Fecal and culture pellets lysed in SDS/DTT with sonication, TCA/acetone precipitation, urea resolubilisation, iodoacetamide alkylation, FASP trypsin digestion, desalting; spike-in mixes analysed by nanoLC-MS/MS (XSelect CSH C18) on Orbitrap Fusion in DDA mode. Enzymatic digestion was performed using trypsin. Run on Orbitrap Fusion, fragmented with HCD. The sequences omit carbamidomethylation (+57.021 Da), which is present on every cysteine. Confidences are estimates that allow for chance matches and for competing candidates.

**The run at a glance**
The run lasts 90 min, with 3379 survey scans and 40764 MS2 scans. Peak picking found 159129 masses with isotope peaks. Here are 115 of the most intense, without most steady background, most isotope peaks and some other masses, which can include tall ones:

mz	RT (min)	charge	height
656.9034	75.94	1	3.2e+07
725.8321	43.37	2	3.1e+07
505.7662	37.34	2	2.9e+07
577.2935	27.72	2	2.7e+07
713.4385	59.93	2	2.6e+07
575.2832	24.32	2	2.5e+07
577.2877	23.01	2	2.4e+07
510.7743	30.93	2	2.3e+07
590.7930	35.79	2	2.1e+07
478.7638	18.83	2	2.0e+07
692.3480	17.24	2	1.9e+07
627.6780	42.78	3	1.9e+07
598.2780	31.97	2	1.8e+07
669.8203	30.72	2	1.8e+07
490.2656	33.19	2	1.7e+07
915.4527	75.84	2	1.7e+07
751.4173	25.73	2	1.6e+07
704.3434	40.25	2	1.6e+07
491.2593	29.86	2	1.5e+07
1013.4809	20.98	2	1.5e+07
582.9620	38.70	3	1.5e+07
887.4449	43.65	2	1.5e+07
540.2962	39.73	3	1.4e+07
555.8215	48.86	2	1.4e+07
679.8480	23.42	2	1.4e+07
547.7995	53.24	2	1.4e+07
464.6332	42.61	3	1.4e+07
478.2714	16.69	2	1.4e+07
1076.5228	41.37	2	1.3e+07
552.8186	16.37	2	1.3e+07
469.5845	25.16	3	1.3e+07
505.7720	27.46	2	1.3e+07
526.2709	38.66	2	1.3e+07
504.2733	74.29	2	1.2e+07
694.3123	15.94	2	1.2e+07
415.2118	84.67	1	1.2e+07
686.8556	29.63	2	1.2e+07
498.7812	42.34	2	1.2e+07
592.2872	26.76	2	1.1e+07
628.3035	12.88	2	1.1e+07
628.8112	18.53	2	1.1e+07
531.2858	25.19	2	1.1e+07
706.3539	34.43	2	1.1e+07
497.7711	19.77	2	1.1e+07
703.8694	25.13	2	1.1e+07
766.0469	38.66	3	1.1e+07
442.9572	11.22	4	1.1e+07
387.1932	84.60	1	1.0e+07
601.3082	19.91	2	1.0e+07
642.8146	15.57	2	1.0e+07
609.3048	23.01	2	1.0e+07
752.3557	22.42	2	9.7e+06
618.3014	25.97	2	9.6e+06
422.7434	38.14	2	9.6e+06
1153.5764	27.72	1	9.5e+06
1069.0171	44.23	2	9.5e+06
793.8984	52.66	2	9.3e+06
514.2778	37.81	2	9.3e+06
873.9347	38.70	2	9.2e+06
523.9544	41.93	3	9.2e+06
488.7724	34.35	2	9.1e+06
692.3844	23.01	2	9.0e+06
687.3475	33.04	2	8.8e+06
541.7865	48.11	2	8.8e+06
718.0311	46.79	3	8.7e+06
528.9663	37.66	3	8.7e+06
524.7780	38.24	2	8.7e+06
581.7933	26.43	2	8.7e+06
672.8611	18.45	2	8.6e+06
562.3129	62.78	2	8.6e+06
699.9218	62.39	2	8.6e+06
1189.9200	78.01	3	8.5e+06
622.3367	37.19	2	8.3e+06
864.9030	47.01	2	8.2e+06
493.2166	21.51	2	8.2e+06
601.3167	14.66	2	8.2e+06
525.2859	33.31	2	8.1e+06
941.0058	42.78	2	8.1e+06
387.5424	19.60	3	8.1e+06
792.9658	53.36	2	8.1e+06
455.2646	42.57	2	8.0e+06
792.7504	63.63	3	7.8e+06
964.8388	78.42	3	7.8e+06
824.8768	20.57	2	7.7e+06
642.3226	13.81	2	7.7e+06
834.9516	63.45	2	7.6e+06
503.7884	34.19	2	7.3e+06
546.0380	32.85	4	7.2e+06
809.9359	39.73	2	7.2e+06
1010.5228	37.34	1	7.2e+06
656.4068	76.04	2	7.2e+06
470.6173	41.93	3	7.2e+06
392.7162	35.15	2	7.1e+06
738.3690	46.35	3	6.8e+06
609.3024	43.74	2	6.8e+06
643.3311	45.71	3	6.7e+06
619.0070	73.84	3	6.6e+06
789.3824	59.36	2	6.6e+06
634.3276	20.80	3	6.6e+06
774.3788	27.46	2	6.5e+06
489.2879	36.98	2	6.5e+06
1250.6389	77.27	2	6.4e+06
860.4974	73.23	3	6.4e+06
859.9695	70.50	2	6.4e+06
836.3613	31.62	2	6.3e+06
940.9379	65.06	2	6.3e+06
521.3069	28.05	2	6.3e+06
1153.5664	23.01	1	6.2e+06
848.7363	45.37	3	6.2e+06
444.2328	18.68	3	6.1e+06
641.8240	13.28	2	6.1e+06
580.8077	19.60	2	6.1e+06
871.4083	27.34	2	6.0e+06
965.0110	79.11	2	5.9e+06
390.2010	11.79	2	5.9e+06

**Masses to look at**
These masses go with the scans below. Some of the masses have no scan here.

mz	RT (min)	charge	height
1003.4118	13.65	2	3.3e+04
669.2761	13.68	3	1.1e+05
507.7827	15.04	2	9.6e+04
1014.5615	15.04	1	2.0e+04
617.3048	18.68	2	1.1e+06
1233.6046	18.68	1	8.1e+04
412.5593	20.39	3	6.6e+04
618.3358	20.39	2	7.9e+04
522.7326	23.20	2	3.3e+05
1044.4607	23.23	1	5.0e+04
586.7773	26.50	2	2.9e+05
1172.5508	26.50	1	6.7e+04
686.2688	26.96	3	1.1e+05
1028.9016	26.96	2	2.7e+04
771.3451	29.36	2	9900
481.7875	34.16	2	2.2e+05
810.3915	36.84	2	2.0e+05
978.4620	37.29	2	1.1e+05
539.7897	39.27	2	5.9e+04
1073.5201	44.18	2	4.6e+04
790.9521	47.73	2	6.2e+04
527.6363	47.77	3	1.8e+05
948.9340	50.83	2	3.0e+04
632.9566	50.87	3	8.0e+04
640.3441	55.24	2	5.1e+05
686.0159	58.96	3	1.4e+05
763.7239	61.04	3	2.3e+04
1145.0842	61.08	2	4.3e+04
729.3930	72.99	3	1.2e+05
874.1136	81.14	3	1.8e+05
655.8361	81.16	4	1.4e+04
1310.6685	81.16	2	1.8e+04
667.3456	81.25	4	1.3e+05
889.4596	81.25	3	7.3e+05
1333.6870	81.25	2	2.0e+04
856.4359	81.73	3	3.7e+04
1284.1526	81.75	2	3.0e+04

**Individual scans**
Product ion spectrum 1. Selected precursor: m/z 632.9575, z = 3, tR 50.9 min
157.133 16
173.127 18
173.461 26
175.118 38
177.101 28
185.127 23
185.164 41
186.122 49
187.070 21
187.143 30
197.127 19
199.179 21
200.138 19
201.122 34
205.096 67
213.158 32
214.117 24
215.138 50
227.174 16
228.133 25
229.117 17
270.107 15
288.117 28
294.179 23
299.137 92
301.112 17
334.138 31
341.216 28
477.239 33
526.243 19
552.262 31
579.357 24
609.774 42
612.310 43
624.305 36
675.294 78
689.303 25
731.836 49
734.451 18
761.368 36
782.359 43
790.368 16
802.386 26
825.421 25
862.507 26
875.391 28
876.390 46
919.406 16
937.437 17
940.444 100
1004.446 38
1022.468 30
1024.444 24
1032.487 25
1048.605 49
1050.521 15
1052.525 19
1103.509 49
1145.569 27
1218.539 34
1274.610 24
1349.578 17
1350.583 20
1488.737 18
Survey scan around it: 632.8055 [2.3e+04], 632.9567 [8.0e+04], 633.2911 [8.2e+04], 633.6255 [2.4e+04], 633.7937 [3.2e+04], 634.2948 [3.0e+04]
What each peak is:
* 175.118 = y1
* 177.101 = a2
* 205.096 = b2
* 270.107 = internal-GET-H2O
* 288.117 = internal-GET
* 334.138 = b3
* 477.239 = y4
* 552.262 = y9^2
* 609.774 = y10^2
* 624.305 = y5
* 675.294 = y11^2
* 731.836 = y12^2
* 761.368 = y6
* 782.359 = y13^2
* 875.391 = y15^2
* 876.390 = y7
* 1004.446 = y8
* 1103.509 = y9
* 1218.539 = y10
* 1349.578 = y11
* 1350.583 = y11 isotope
Candidate sequences:
* FGETLMDVQDHFSTNR, probability 99%

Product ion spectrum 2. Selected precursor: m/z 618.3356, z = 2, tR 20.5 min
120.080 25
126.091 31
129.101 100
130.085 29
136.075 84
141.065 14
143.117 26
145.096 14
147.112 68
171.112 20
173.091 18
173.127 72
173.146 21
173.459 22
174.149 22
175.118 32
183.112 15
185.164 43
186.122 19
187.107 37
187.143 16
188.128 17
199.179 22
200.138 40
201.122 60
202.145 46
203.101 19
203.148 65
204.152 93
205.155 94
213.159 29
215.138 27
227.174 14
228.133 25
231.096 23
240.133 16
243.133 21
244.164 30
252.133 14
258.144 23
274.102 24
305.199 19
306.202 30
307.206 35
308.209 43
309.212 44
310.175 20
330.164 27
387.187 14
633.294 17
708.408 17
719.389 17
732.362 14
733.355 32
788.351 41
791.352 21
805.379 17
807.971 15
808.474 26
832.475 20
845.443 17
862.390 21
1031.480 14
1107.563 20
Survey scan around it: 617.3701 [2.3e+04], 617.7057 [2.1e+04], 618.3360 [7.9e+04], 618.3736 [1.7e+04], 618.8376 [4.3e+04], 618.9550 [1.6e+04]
What each peak is:
* 129.101 = y1-H2O
* 130.085 = y1-NH3
* 136.075 = immonium Y
* 147.112 = y1
* 186.122 = b2
* 310.175 = y2
* 1107.563 = y10
Candidate sequences:
* KGDAVVELNYK, probability 90%

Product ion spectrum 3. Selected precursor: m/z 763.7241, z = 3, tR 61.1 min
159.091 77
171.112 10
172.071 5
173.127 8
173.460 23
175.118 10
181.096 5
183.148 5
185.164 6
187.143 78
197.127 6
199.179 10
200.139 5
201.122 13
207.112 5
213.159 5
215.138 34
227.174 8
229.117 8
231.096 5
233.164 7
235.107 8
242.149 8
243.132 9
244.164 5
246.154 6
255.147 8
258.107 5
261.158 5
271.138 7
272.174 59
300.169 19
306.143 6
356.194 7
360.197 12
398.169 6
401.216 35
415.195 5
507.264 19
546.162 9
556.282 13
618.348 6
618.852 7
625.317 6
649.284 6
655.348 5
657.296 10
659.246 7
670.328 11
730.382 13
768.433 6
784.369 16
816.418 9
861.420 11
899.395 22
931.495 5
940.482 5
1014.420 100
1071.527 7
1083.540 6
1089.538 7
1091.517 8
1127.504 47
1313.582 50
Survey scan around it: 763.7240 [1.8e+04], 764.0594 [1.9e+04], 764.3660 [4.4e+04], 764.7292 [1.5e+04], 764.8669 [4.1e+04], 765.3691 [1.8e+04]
What each peak is:
* 175.118 = y1
* 183.148 = a2
* 415.195 = y3-NH3
* 655.348 = y5-H2O
* 730.382 = y6
* 816.418 = b8
* 861.420 = y7
* 1091.517 = y9
Candidate sequences:
* IPSAVGYQPTLATEMGQLQER, probability 90%
Probably mixed in: TIWIDDNYFNAR (2+), giving b2 215.138, y2 246.154, y3 360.197, b3 401.216, y4 507.264, y5 670.328, y6 784.369, y7 899.395, y8 1014.420, y9 1127.504, y10 1313.582

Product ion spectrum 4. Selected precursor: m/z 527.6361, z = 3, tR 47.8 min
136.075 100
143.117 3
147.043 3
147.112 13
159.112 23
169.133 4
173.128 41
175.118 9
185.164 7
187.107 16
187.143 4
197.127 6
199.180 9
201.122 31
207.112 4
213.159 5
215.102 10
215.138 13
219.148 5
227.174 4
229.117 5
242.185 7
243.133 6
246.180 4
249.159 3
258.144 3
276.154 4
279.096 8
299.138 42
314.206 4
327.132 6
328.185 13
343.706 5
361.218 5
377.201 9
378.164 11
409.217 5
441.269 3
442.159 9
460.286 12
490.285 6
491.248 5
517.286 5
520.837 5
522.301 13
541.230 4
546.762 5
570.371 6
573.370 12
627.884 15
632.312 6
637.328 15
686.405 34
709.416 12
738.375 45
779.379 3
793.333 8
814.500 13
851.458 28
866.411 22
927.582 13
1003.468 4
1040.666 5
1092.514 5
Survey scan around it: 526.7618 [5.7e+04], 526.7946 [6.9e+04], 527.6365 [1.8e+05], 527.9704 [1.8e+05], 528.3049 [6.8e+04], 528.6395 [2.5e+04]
What each peak is:
* 136.075 = immonium Y
* 147.112 = y1
* 258.144 = y2-H2O
* 276.154 = y2
* 299.138 = a2
* 314.206 = internal-IVT
* 327.132 = b2
* 328.185 = internal-DVI
* 343.706 = y6^2
* 377.201 = y3
* 378.164 = internal-YDV
* 441.269 = internal-DVIL
* 442.159 = b3
* 491.248 = internal-YDVI
* 520.837 = y9^2
* 541.230 = b4
* 570.371 = y10^2
* 627.884 = y11^2
* 686.405 = y6
* 709.416 = y12^2
* 814.500 = y7
* 927.582 = y8
* 1040.666 = y9
Candidate sequences:
* YYDVILKPIVTEK, probability 98%

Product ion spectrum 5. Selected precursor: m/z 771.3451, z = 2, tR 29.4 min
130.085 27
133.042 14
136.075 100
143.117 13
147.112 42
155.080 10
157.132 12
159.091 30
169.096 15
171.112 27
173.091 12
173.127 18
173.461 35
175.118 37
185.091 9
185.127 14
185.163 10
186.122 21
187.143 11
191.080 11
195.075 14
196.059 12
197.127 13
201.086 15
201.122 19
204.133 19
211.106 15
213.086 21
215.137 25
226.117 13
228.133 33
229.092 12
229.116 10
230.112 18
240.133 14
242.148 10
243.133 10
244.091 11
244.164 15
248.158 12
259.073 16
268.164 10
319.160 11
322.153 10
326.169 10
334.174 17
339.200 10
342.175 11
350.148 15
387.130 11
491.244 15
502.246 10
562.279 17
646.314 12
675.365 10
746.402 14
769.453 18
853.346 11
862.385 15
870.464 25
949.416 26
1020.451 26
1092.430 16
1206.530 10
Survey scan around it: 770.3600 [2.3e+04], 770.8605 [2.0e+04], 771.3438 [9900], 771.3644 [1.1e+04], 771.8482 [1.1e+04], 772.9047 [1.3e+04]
What each peak is:
* 130.085 = y1-NH3
* 147.112 = y1
* 213.086 = b2-CH4SO
* 259.073 = b2-H2O
* 387.130 = b3-H2O
* 491.244 = y4
* 562.279 = y5
* 675.365 = y6
* 746.402 = y7
Candidate sequences:
* EM[Oxidation]QDEFALASQEK, probability 90%

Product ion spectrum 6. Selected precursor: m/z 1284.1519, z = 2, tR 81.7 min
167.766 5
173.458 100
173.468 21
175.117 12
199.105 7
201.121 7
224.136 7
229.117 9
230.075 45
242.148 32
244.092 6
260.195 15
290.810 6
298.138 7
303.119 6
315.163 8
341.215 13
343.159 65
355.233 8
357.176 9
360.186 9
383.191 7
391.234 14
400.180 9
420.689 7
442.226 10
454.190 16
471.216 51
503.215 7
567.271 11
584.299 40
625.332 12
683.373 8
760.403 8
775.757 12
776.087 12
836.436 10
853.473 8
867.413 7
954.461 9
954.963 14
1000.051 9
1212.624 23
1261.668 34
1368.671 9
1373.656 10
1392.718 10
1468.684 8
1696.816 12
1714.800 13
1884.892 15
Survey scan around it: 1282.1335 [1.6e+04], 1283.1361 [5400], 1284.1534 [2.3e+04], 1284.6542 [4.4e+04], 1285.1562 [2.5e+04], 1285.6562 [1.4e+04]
What each peak is:
* 201.121 = internal-DI-CO
* 229.117 = internal-DI
* 230.075 = b2
* 242.148 = internal-IQ
* 260.195 = y2
* 315.163 = a3
* 341.215 = internal-QIV
* 343.159 = b3
* 355.233 = internal-IQI
* 357.176 = internal-DIQ
* 391.234 = y3
* 400.180 = internal-GIND
* 454.190 = b4-NH3
* 471.216 = b4
* 567.271 = b5-NH3
* 584.299 = b5
* 625.332 = y5
* 683.373 = b6
* 836.436 = b8-NH3
* 853.473 = b8
* 1212.624 = y10
* 1714.800 = y14
* 1884.892 = y16
Candidate sequences:
* NDIQIVGINDLCPVDYLAYMLK, probability 90%

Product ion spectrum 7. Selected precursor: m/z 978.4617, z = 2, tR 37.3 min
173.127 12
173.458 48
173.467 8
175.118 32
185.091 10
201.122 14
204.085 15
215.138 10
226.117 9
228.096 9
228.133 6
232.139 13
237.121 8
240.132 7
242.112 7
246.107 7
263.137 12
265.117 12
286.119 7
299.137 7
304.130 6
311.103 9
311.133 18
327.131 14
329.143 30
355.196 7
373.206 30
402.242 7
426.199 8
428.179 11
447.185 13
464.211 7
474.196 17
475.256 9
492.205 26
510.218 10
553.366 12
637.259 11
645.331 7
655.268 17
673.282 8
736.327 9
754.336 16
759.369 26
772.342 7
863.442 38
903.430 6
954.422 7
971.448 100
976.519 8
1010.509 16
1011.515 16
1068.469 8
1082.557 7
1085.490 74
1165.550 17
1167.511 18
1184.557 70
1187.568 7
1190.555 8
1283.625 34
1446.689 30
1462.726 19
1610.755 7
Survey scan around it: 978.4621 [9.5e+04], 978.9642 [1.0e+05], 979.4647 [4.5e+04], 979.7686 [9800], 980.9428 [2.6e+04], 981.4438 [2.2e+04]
What each peak is:
* 175.118 = y1
* 228.096 = b3-H2O
* 228.133 = internal-NL
* 237.121 = internal-TY-CO
* 246.107 = b3
* 263.137 = internal-YV
* 265.117 = internal-TY
* 299.137 = internal-YY-CO
* 327.131 = internal-YY
* 329.143 = b4-H2O
* 402.242 = y3
* 426.199 = internal-YYV
* 428.179 = internal-TYY
* 492.205 = b5-H2O
* 510.218 = b5
* 645.331 = y5
* 655.268 = b6-H2O
* 673.282 = b6
* 754.336 = b7-H2O
* 759.369 = y6
* 772.342 = b7
* 954.422 = y8-NH3
* 971.448 = y8
* 1068.469 = y9-NH3
* 1085.490 = y9
* 1184.557 = y10
* 1283.625 = y11
* 1446.689 = y12
Candidate sequences:
* SGTTYYVVNPDNNENLR, probability 99%

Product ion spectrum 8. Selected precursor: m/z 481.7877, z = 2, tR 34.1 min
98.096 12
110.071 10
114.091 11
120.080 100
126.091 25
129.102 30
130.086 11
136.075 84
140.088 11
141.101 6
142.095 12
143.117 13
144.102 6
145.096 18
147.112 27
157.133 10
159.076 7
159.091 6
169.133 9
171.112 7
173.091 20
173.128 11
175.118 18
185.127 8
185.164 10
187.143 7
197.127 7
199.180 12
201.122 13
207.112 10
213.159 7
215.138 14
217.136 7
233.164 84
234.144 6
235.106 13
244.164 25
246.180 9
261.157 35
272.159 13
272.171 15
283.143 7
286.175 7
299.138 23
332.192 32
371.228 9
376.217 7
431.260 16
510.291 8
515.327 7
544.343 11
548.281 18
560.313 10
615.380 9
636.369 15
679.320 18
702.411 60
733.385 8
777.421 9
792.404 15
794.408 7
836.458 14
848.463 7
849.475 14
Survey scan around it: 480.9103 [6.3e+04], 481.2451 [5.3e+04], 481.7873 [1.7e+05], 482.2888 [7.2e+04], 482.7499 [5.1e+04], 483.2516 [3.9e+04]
What each peak is:
* 120.080 = immonium F
* 129.102 = y1-H2O
* 130.086 = y1-NH3
* 147.112 = y1
* 233.164 = a2
* 261.157 = b2
* 272.159 = internal-SAL
* 332.192 = y3
* 371.228 = internal-SALV
* 431.260 = y4
* 544.343 = y5
* 615.380 = y6
* 702.411 = b7
* 849.475 = y8
Candidate sequences:
* LFSALVANK, probability 99%

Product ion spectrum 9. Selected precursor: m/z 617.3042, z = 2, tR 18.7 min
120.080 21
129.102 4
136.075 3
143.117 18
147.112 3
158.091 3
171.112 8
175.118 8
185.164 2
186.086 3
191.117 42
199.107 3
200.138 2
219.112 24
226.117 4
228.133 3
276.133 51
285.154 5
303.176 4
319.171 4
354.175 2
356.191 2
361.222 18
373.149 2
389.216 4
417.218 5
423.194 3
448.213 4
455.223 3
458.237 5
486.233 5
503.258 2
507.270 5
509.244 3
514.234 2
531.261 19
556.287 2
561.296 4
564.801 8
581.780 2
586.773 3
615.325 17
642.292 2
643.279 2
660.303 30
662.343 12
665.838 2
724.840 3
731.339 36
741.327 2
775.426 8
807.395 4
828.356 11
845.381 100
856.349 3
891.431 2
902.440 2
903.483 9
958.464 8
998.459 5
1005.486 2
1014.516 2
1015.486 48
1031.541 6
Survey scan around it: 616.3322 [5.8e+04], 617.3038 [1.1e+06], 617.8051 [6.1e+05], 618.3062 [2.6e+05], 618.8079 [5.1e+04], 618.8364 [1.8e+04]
What each peak is:
* 120.080 = immonium F
* 143.117 = internal-GI-CO
* 158.091 = y1-NH3
* 171.112 = internal-GI
* 175.118 = y1
* 186.086 = internal-NA
* 191.117 = a2
* 200.138 = internal-IN-CO
* 219.112 = b2
* 228.133 = internal-IN
* 276.133 = b3
* 285.154 = internal-GIN
* 303.176 = y2
* 356.191 = internal-GINA
* 361.222 = a4
* 389.216 = b4
* 417.218 = y3
* 423.194 = y7^2
* 486.233 = b5-NH3
* 503.258 = b5
* 514.234 = y4-NH3
* 531.261 = y4
* 556.287 = b6-H2O
* 581.780 = y10^2
* 642.292 = y5-H2O
* 643.279 = y5-NH3
* 660.303 = y5
* 731.339 = y6
* 828.356 = y7-NH3
* 845.381 = y7
* 958.464 = y8
* 998.459 = y9-NH3
* 1015.486 = y9
Candidate sequences:
* AFGINAENNQR, probability 99%

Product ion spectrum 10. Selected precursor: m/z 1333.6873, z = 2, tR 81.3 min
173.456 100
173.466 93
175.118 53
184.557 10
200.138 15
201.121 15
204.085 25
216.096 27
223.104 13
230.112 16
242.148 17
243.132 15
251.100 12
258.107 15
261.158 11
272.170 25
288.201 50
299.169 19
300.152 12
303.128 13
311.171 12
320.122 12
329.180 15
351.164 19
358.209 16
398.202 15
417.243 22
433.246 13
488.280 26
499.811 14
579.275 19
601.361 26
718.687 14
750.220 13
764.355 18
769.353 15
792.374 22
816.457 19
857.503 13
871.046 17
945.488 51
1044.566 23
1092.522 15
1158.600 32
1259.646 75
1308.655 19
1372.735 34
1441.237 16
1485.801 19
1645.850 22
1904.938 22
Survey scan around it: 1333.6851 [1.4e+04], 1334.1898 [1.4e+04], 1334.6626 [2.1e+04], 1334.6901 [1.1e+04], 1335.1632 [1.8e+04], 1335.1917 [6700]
What each peak is:
* 175.118 = y1
* 223.104 = a2
* 251.100 = b2
* 288.201 = y2
* 299.169 = internal-QLG
* 303.128 = internal-SSQ
* 311.171 = internal-SQL-H2O
* 320.122 = b3-H2O
* 329.180 = internal-SQL
* 488.280 = y4
* 579.275 = b5
* 601.361 = y5
* 816.457 = y7
* 945.488 = y8
* 1044.566 = y9
* 1158.600 = y10
* 1259.646 = y11
* 1372.735 = y12
* 1485.801 = y13
* 1645.850 = y14
Candidate sequences:
* YSSQLSQVQCLITNVESQLGE[Methyl]IR, probability 85%

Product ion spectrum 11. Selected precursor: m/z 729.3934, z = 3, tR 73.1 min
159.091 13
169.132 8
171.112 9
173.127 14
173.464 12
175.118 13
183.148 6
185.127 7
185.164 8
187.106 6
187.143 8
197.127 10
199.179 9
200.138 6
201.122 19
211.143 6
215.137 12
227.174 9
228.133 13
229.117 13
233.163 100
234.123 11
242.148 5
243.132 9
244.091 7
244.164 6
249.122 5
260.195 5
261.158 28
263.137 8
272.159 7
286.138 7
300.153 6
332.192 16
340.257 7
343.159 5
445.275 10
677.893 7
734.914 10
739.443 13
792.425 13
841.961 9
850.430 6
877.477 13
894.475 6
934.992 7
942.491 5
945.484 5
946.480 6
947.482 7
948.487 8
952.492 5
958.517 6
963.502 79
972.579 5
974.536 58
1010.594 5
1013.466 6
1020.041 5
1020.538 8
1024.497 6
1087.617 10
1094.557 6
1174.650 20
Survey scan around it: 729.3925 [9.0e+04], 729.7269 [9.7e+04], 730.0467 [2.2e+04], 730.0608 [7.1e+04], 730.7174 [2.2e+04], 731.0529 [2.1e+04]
What each peak is:
* 171.112 = internal-LG
* 185.127 = internal-AI
* 199.179 = internal-IL-CO
* 200.138 = y2-H2O
* 201.122 = y2-NH3
* 227.174 = internal-IL
* 228.133 = internal-LGG
* 233.163 = a2
* 244.091 = internal-GDA
* 261.158 = b2
* 286.138 = internal-LGD
* 332.192 = y4
* 343.159 = internal-GDAV
* 445.275 = y5
* 677.893 = y13^2
* 734.914 = y14^2
* 792.425 = y15^2
* 841.961 = y16^2
* 877.477 = y17^2
* 934.992 = y18^2
* 947.482 = b18-H2O^2
* 963.502 = y19^2
* 972.579 = y10
* 1020.041 = y20^2
* 1020.538 = y20^2 isotope
Candidate sequences:
* FLGDAVDNPERPFVAILGGAK, probability 99%

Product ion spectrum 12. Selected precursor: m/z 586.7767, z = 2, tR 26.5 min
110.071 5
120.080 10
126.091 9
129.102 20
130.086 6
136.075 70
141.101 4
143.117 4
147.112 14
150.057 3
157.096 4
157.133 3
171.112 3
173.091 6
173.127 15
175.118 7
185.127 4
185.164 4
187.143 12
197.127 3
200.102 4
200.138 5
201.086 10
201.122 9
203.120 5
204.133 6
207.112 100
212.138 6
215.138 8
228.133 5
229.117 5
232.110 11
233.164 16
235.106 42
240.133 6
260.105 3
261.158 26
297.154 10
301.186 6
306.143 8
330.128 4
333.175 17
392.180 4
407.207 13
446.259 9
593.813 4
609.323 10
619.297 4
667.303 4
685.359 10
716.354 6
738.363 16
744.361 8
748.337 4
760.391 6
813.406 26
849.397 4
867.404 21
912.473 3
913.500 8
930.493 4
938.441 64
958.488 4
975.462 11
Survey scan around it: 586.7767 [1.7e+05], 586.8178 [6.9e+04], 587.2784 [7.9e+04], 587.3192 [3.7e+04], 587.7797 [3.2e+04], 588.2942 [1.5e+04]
What each peak is:
* 129.102 = y1-H2O
* 130.086 = y1-NH3
* 136.075 = immonium Y
* 143.117 = internal-LG-CO
* 147.112 = y1
* 171.112 = internal-LG
* 173.091 = internal-AE-CO
* 201.086 = internal-AE
* 207.112 = a2
* 235.106 = b2
* 306.143 = b3
* 330.128 = internal-AEE
* 333.175 = y3
* 446.259 = y4
* 609.323 = y5
* 738.363 = y6
* 849.397 = y7-H2O
* 867.404 = y7
* 938.441 = y8
Candidate sequences:
* AYAEEYLGEK, probability 99%

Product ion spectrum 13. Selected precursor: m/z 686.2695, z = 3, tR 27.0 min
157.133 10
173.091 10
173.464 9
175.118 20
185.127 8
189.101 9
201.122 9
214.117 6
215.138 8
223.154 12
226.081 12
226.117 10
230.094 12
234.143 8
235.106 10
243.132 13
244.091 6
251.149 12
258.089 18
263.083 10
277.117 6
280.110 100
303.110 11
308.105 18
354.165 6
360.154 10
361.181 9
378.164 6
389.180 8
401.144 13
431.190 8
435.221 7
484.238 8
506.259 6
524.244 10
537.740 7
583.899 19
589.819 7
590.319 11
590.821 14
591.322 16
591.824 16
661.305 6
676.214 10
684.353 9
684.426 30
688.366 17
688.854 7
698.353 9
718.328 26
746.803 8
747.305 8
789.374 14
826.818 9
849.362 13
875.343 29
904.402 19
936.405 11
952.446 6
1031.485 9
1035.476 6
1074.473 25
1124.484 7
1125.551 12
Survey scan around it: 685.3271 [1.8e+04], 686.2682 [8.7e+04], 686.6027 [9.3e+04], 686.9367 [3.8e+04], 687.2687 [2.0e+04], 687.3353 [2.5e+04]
What each peak is:
* 175.118 = y1
* 280.110 = a2
* 308.105 = b2
* 361.181 = y3
* 524.244 = y4
* 537.740 = y9^2
* 583.899 = y16^3
* 661.305 = y5
* 718.328 = y6
* 746.803 = y14^2
* 747.305 = y14^2 isotope
* 826.818 = y15^2
* 849.362 = y7
* 875.343 = y16^2
* 1074.473 = y9
Candidate sequences:
* CFPCGSGGCPQMGHYADR, probability 99%

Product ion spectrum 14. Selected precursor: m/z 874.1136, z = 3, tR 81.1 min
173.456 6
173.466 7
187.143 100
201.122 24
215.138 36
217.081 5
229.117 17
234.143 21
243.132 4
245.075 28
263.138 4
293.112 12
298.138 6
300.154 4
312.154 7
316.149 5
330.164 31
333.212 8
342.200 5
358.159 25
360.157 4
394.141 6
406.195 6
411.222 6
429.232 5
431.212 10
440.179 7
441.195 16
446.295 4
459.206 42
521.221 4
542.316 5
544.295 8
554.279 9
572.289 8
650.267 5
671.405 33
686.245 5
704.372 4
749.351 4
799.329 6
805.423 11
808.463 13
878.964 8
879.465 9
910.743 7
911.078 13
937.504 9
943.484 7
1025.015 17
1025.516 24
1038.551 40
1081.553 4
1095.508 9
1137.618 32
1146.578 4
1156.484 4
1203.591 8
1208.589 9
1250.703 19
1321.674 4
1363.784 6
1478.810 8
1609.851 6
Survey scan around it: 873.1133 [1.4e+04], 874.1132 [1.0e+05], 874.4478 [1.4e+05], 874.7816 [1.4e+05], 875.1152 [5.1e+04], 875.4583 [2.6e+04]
What each peak is:
* 187.143 = a2
* 201.122 = internal-VT
* 215.138 = b2
* 217.081 = internal-DE-CO
* 229.117 = internal-LD
* 234.143 = y2
* 243.132 = internal-EI
* 245.075 = internal-DE
* 293.112 = internal-YE
* 312.154 = b3-H2O
* 330.164 = b3
* 333.212 = y3
* 342.200 = internal-DLL
* 358.159 = internal-LDE
* 360.157 = internal-MDL
* 394.141 = internal-FMD
* 406.195 = internal-EIY
* 431.212 = a4
* 440.179 = internal-YEF
* 441.195 = b4-H2O
* 446.295 = y4
* 459.206 = b4
* 521.221 = internal-DEIY
* 544.295 = a5
* 554.279 = b5-H2O
* 572.289 = b5
* 671.405 = y6
* 805.423 = y14^2
* 808.463 = y7
* 878.964 = y15^2
* 879.465 = y15^2 isotope
* 937.504 = y8
* 943.484 = y16^2
* 1025.015 = y17^2
* 1025.516 = y17^2 isotope
* 1038.551 = y9
* 1081.553 = y18^2
* 1137.618 = y10
* 1203.591 = y20^2
* 1250.703 = y11
* 1363.784 = y12
* 1478.810 = y13
* 1609.851 = y14
Candidate sequences:
* TLDEIYEFMDLLVTEHPQLVSK, probability 99%

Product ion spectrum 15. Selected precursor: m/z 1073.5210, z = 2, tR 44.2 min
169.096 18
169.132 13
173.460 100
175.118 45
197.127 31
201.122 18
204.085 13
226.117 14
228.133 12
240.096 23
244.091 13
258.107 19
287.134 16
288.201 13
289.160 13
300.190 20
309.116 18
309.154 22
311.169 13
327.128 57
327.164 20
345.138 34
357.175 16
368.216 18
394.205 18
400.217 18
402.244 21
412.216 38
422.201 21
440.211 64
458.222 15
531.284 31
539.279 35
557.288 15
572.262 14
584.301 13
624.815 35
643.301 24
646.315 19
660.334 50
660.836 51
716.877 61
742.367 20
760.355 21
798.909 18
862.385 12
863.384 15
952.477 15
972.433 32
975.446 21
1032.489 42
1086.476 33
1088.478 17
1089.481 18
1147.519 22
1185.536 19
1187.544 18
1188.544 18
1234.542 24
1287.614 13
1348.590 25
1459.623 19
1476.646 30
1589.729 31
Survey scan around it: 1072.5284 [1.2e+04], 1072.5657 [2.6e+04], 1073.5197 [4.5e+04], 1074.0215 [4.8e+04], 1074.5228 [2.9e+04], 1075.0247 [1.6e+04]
What each peak is:
* 175.118 = y1
* 240.096 = b2-H2O
* 258.107 = b2
* 289.160 = y2
* 300.190 = internal-SIV
* 327.128 = b3-H2O
* 345.138 = b3
* 357.175 = internal-EIN
* 402.244 = y3
* 440.211 = b4-H2O
* 458.222 = b4
* 531.284 = y4
* 539.279 = b5-H2O
* 557.288 = b5
* 646.315 = y5
* 862.385 = y7
* 1032.489 = y9
* 1147.519 = y10
* 1234.542 = y11
* 1348.590 = y12
* 1459.623 = y13-NH3
* 1476.646 = y13
* 1589.729 = y14
Candidate sequences:
* EQSIVIQNSN[Deamidated]GLSEDEINR, probability 99%

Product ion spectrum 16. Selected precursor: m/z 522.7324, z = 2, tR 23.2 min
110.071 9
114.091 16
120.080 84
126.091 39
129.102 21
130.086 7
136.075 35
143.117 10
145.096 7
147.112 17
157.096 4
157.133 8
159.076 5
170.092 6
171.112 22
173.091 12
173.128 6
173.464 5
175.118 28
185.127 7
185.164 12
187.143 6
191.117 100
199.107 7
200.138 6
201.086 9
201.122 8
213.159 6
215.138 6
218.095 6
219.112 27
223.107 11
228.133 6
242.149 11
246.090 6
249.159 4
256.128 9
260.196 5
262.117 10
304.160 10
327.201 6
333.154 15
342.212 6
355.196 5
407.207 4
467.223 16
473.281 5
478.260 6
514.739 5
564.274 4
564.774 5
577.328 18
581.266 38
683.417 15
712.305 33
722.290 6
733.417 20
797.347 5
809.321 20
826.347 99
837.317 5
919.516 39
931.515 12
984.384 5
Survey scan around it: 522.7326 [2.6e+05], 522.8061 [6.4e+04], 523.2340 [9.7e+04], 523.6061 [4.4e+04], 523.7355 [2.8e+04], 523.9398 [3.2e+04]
What each peak is:
* 120.080 = immonium F
* 136.075 = immonium Y
* 175.118 = y1
* 191.117 = a2
* 218.095 = internal-NM-CO
* 219.112 = b2
* 246.090 = internal-NM
* 262.117 = internal-FN
* 304.160 = y2
* 333.154 = b3
* 467.223 = y3
* 581.266 = y4
* 712.305 = y5
* 809.321 = y6-NH3
* 826.347 = y6
Candidate sequences:
* AFNMNYER, probability 99%

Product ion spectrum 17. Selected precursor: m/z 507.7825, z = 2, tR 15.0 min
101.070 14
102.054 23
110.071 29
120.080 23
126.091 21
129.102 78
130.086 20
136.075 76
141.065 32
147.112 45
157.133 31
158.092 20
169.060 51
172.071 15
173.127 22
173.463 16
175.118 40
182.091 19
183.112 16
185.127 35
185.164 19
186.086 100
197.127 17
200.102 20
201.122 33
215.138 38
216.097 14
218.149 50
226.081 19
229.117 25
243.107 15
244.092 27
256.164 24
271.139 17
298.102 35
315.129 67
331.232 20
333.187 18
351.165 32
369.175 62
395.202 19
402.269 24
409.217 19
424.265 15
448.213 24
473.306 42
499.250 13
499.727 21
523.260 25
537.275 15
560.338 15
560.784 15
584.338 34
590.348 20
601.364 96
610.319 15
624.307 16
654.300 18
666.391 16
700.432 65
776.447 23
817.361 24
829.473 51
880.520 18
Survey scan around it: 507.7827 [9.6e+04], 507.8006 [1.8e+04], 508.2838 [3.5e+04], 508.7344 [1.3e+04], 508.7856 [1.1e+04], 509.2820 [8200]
What each peak is:
* 101.070 = immonium Q
* 102.054 = immonium E
* 129.102 = y1-H2O
* 130.086 = y1-NH3
* 147.112 = y1
* 158.092 = a2
* 169.060 = b2-NH3
* 186.086 = b2
* 201.122 = y2-NH3
* 218.149 = y2
* 256.164 = internal-AAI
* 271.139 = internal-QAA
* 298.102 = b3-NH3
* 315.129 = b3
* 331.232 = y3
* 402.269 = y4
* 473.306 = y5
* 584.338 = y6-NH3
* 601.364 = y6
* 700.432 = y7
* 829.473 = y8
Candidate sequences:
* ANEVQAAIAK, probability 99%

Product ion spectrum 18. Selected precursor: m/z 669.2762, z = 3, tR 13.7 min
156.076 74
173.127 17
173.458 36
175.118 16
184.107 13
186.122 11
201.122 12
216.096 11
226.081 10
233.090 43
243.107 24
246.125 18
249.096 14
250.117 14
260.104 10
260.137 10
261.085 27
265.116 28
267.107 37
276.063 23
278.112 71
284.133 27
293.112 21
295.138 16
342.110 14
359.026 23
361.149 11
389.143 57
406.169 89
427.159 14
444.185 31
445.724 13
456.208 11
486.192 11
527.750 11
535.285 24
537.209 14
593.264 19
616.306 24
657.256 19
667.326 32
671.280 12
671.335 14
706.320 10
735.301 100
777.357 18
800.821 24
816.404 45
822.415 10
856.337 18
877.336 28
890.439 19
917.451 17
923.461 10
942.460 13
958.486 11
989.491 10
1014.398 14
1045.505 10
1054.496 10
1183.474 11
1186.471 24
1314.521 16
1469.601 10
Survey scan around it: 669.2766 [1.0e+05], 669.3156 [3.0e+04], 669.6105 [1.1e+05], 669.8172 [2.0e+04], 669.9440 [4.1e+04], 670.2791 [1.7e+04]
What each peak is:
* 156.076 = y1
* 243.107 = internal-NQ
* 250.117 = a2
* 260.104 = b2-H2O
* 261.085 = b2-NH3
* 267.107 = y2-NH3
* 278.112 = b2
* 284.133 = y2
* 389.143 = b3-NH3
* 406.169 = b3
* 456.208 = internal-PETQ
* 486.192 = y4
* 537.209 = b4
* 593.264 = internal-PETQH
* 657.256 = y6
* 735.301 = y13^2
* 800.821 = y14^2
* 856.337 = y15-NH3^2
* 877.336 = y8
* 1014.398 = y9
* 1469.601 = y13
Candidate sequences:
* YNQMPETQHGYGNSDQH, probability 99%

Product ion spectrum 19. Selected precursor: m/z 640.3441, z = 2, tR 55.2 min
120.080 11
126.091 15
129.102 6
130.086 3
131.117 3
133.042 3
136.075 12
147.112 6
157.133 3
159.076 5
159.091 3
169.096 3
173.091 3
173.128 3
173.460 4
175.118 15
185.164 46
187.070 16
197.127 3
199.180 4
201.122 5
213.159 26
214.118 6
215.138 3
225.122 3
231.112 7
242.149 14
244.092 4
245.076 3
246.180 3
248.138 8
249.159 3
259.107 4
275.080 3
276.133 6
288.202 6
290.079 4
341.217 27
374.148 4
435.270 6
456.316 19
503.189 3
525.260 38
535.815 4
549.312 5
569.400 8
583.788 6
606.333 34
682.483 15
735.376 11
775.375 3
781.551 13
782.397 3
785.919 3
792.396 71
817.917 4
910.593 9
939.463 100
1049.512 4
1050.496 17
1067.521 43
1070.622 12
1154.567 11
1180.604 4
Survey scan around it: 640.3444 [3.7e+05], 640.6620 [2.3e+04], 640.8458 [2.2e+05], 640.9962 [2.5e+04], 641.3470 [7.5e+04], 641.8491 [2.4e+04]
What each peak is:
* 120.080 = immonium F
* 159.076 = internal-GE-CO
* 175.118 = y1
* 185.164 = a2
* 187.070 = internal-GE
* 213.159 = b2
* 242.149 = internal-LQ
* 244.092 = internal-GEG
* 248.138 = internal-QF-CO
* 276.133 = internal-QF
* 288.202 = y2
* 341.217 = b3
* 435.270 = y3
* 525.260 = y9-H2O^2
* 549.312 = y4
* 606.333 = y5
* 735.376 = y6
* 775.375 = y7-NH3
* 792.396 = y7
* 939.463 = y8
* 1049.512 = y9-H2O
* 1050.496 = y9-NH3
* 1067.521 = y9
* 1180.604 = y10
Candidate sequences:
* VLQFGEGNFLR, probability 50%
* VIQFGEGNFLR, probability 50%
Mass alone cannot separate the I and L versions.

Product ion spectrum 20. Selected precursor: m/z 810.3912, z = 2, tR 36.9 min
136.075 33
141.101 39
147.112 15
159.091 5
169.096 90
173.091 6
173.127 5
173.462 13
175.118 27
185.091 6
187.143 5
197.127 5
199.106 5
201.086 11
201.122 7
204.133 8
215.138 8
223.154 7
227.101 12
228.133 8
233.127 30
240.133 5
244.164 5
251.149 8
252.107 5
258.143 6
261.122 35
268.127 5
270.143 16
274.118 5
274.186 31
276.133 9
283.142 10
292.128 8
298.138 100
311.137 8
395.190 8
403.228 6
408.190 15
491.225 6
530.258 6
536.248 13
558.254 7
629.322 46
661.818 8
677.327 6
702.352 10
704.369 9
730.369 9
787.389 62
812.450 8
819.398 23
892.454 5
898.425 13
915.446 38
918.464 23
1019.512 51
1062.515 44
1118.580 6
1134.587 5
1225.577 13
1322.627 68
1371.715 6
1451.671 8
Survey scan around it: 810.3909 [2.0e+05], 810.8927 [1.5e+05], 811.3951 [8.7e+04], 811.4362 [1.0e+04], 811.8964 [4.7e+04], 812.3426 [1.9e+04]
What each peak is:
* 136.075 = immonium Y
* 141.101 = a2
* 169.096 = b2
* 173.091 = internal-AE-CO
* 175.118 = y1
* 199.106 = internal-TP
* 201.086 = internal-AE
* 227.101 = internal-EP
* 233.127 = internal-PY-CO
* 261.122 = internal-PY
* 270.143 = a3
* 274.186 = y2
* 276.133 = internal-FQ
* 283.142 = internal-YF-CO
* 298.138 = b3
* 311.137 = internal-YF
* 395.190 = b4
* 403.228 = y3
* 408.190 = internal-PYF
* 530.258 = a5
* 536.248 = internal-PYFQ
* 558.254 = b5
* 629.322 = y5
* 661.818 = y11^2
* 730.369 = y6
* 787.389 = y7
* 898.425 = y8-NH3
* 915.446 = y8
* 1062.515 = y9
* 1225.577 = y10
* 1322.627 = y11
* 1451.671 = y12
Candidate sequences:
* PAEPYFQGTPEEVR, probability 99%

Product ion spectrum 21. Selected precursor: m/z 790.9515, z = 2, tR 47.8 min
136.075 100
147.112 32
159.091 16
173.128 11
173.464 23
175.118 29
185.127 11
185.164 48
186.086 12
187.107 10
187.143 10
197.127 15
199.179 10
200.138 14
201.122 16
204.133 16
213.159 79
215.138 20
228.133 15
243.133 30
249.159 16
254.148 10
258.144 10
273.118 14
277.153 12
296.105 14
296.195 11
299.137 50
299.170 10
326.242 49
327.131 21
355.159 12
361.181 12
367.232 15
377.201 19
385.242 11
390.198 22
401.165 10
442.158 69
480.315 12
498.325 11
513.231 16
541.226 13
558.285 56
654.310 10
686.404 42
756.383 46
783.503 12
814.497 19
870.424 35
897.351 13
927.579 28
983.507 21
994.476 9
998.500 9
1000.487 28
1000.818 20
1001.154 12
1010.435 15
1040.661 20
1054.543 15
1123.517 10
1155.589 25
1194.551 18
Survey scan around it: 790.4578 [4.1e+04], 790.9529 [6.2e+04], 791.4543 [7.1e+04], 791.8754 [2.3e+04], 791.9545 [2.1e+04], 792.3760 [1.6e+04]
The same neutral mass as scan 4, in a different charge state and at about the same time. Recurring here: scan 4's b3, b4, y1, y3, y6, y7, y8 and y9.
What each peak is:
* 136.075 = immonium Y
* 147.112 = y1
* 258.144 = y2-H2O
* 299.137 = a2
* 326.242 = internal-VIL
* 327.131 = b2
* 377.201 = y3
* 442.158 = b3
* 513.231 = a4
* 541.226 = b4
* 654.310 = b5
* 686.404 = y6
* 814.497 = y7
* 927.579 = y8
* 1040.661 = y9
Candidate sequences:
* YYDVILKPIVTEK, probability 99%

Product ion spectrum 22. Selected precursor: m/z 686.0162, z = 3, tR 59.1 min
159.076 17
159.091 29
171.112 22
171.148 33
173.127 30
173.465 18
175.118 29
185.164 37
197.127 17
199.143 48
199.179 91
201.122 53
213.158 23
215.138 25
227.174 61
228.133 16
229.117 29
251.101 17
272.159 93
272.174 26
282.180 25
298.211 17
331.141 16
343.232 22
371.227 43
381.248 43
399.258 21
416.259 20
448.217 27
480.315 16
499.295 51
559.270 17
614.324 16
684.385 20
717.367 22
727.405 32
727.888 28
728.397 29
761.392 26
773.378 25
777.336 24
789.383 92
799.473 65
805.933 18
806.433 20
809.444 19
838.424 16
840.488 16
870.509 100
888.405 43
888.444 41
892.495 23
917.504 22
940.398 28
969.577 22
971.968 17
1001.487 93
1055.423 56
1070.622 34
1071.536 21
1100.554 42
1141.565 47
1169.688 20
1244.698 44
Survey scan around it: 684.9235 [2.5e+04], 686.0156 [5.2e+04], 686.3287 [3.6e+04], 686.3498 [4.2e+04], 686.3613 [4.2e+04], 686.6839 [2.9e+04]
What each peak is:
* 171.112 = b2
* 331.141 = b3
* 727.888 = y14^2
* 761.392 = y7
* 805.933 = y16^2
* 806.433 = y16^2 isotope
* 971.968 = y19^2
Candidate sequences:
* LGCDGVISVASHVAGLQMNK, probability 90%
Probably mixed in: VVVTVAGQVVGLAR (2+), giving y1 175.118, b2 199.143, b3 298.211, b4 399.258, y4 416.259, y8 799.473, y9 870.509, y10 969.577, y11 1070.622, y12 1169.688

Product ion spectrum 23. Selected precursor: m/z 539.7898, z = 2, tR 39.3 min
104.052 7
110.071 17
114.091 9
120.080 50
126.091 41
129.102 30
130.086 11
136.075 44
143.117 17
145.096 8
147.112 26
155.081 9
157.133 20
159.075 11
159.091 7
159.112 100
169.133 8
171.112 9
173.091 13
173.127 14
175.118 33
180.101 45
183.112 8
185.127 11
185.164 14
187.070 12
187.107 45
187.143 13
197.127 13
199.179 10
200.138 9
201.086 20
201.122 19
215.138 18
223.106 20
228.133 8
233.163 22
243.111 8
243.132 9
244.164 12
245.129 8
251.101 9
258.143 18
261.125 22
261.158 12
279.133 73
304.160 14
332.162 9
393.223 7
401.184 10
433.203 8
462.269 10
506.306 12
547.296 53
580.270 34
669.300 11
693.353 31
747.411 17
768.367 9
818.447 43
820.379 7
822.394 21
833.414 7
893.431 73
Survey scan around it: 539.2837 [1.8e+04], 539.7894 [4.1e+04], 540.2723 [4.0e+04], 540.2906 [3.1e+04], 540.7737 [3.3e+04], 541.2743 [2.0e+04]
What each peak is:
* 104.052 = immonium M
* 120.080 = immonium F
* 175.118 = y1
* 197.127 = b2-CH4SO
* 261.125 = b2
* 332.162 = b3
* 401.184 = b4-H2O
* 547.296 = y5
* 747.411 = y7
* 818.447 = y8
Candidate sequences:
* LM[Oxidation]ASIPFAGR, probability 90%

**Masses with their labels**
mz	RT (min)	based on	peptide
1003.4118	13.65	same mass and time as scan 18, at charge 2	YNQMPETQHGYGNSDQH
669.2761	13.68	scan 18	YNQMPETQHGYGNSDQH
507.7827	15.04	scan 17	ANEVQAAIAK
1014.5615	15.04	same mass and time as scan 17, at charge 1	ANEVQAAIAK
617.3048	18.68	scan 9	AFGINAENNQR
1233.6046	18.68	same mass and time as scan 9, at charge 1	AFGINAENNQR
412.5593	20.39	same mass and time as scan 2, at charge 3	KGDAVVELNYK
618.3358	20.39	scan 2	KGDAVVELNYK
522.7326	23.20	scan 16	AFNMNYER
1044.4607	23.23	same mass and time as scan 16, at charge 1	AFNMNYER
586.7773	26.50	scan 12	AYAEEYLGEK
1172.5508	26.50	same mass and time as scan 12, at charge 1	AYAEEYLGEK
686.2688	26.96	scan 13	CFPCGSGGCPQMGHYADR
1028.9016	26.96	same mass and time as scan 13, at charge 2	CFPCGSGGCPQMGHYADR
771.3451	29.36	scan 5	EM[Oxidation]QDEFALASQEK
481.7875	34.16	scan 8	LFSALVANK
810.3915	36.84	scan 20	PAEPYFQGTPEEVR
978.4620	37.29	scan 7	SGTTYYVVNPDNNENLR
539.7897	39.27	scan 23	LM[Oxidation]ASIPFAGR
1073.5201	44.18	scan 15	EQSIVIQNSN[Deamidated]GLSEDEINR
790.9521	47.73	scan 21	YYDVILKPIVTEK
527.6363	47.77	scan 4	YYDVILKPIVTEK
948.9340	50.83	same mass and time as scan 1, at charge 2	FGETLMDVQDHFSTNR
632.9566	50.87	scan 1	FGETLMDVQDHFSTNR
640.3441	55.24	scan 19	VLQFGEGNFLR (I or L uncertain)
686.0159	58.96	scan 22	LGCDGVISVASHVAGLQMNK
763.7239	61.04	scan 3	IPSAVGYQPTLATEMGQLQER
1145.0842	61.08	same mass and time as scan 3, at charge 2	IPSAVGYQPTLATEMGQLQER
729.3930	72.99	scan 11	FLGDAVDNPERPFVAILGGAK
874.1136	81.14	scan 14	TLDEIYEFMDLLVTEHPQLVSK
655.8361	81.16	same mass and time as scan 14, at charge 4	TLDEIYEFMDLLVTEHPQLVSK
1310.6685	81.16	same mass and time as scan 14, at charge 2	TLDEIYEFMDLLVTEHPQLVSK
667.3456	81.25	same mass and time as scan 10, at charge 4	YSSQLSQVQCLITNVESQLGE[Methyl]IR
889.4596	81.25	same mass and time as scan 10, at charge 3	YSSQLSQVQCLITNVESQLGE[Methyl]IR
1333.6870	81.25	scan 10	YSSQLSQVQCLITNVESQLGE[Methyl]IR
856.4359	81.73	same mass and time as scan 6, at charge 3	NDIQIVGINDLCPVDYLAYMLK
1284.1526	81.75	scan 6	NDIQIVGINDLCPVDYLAYMLK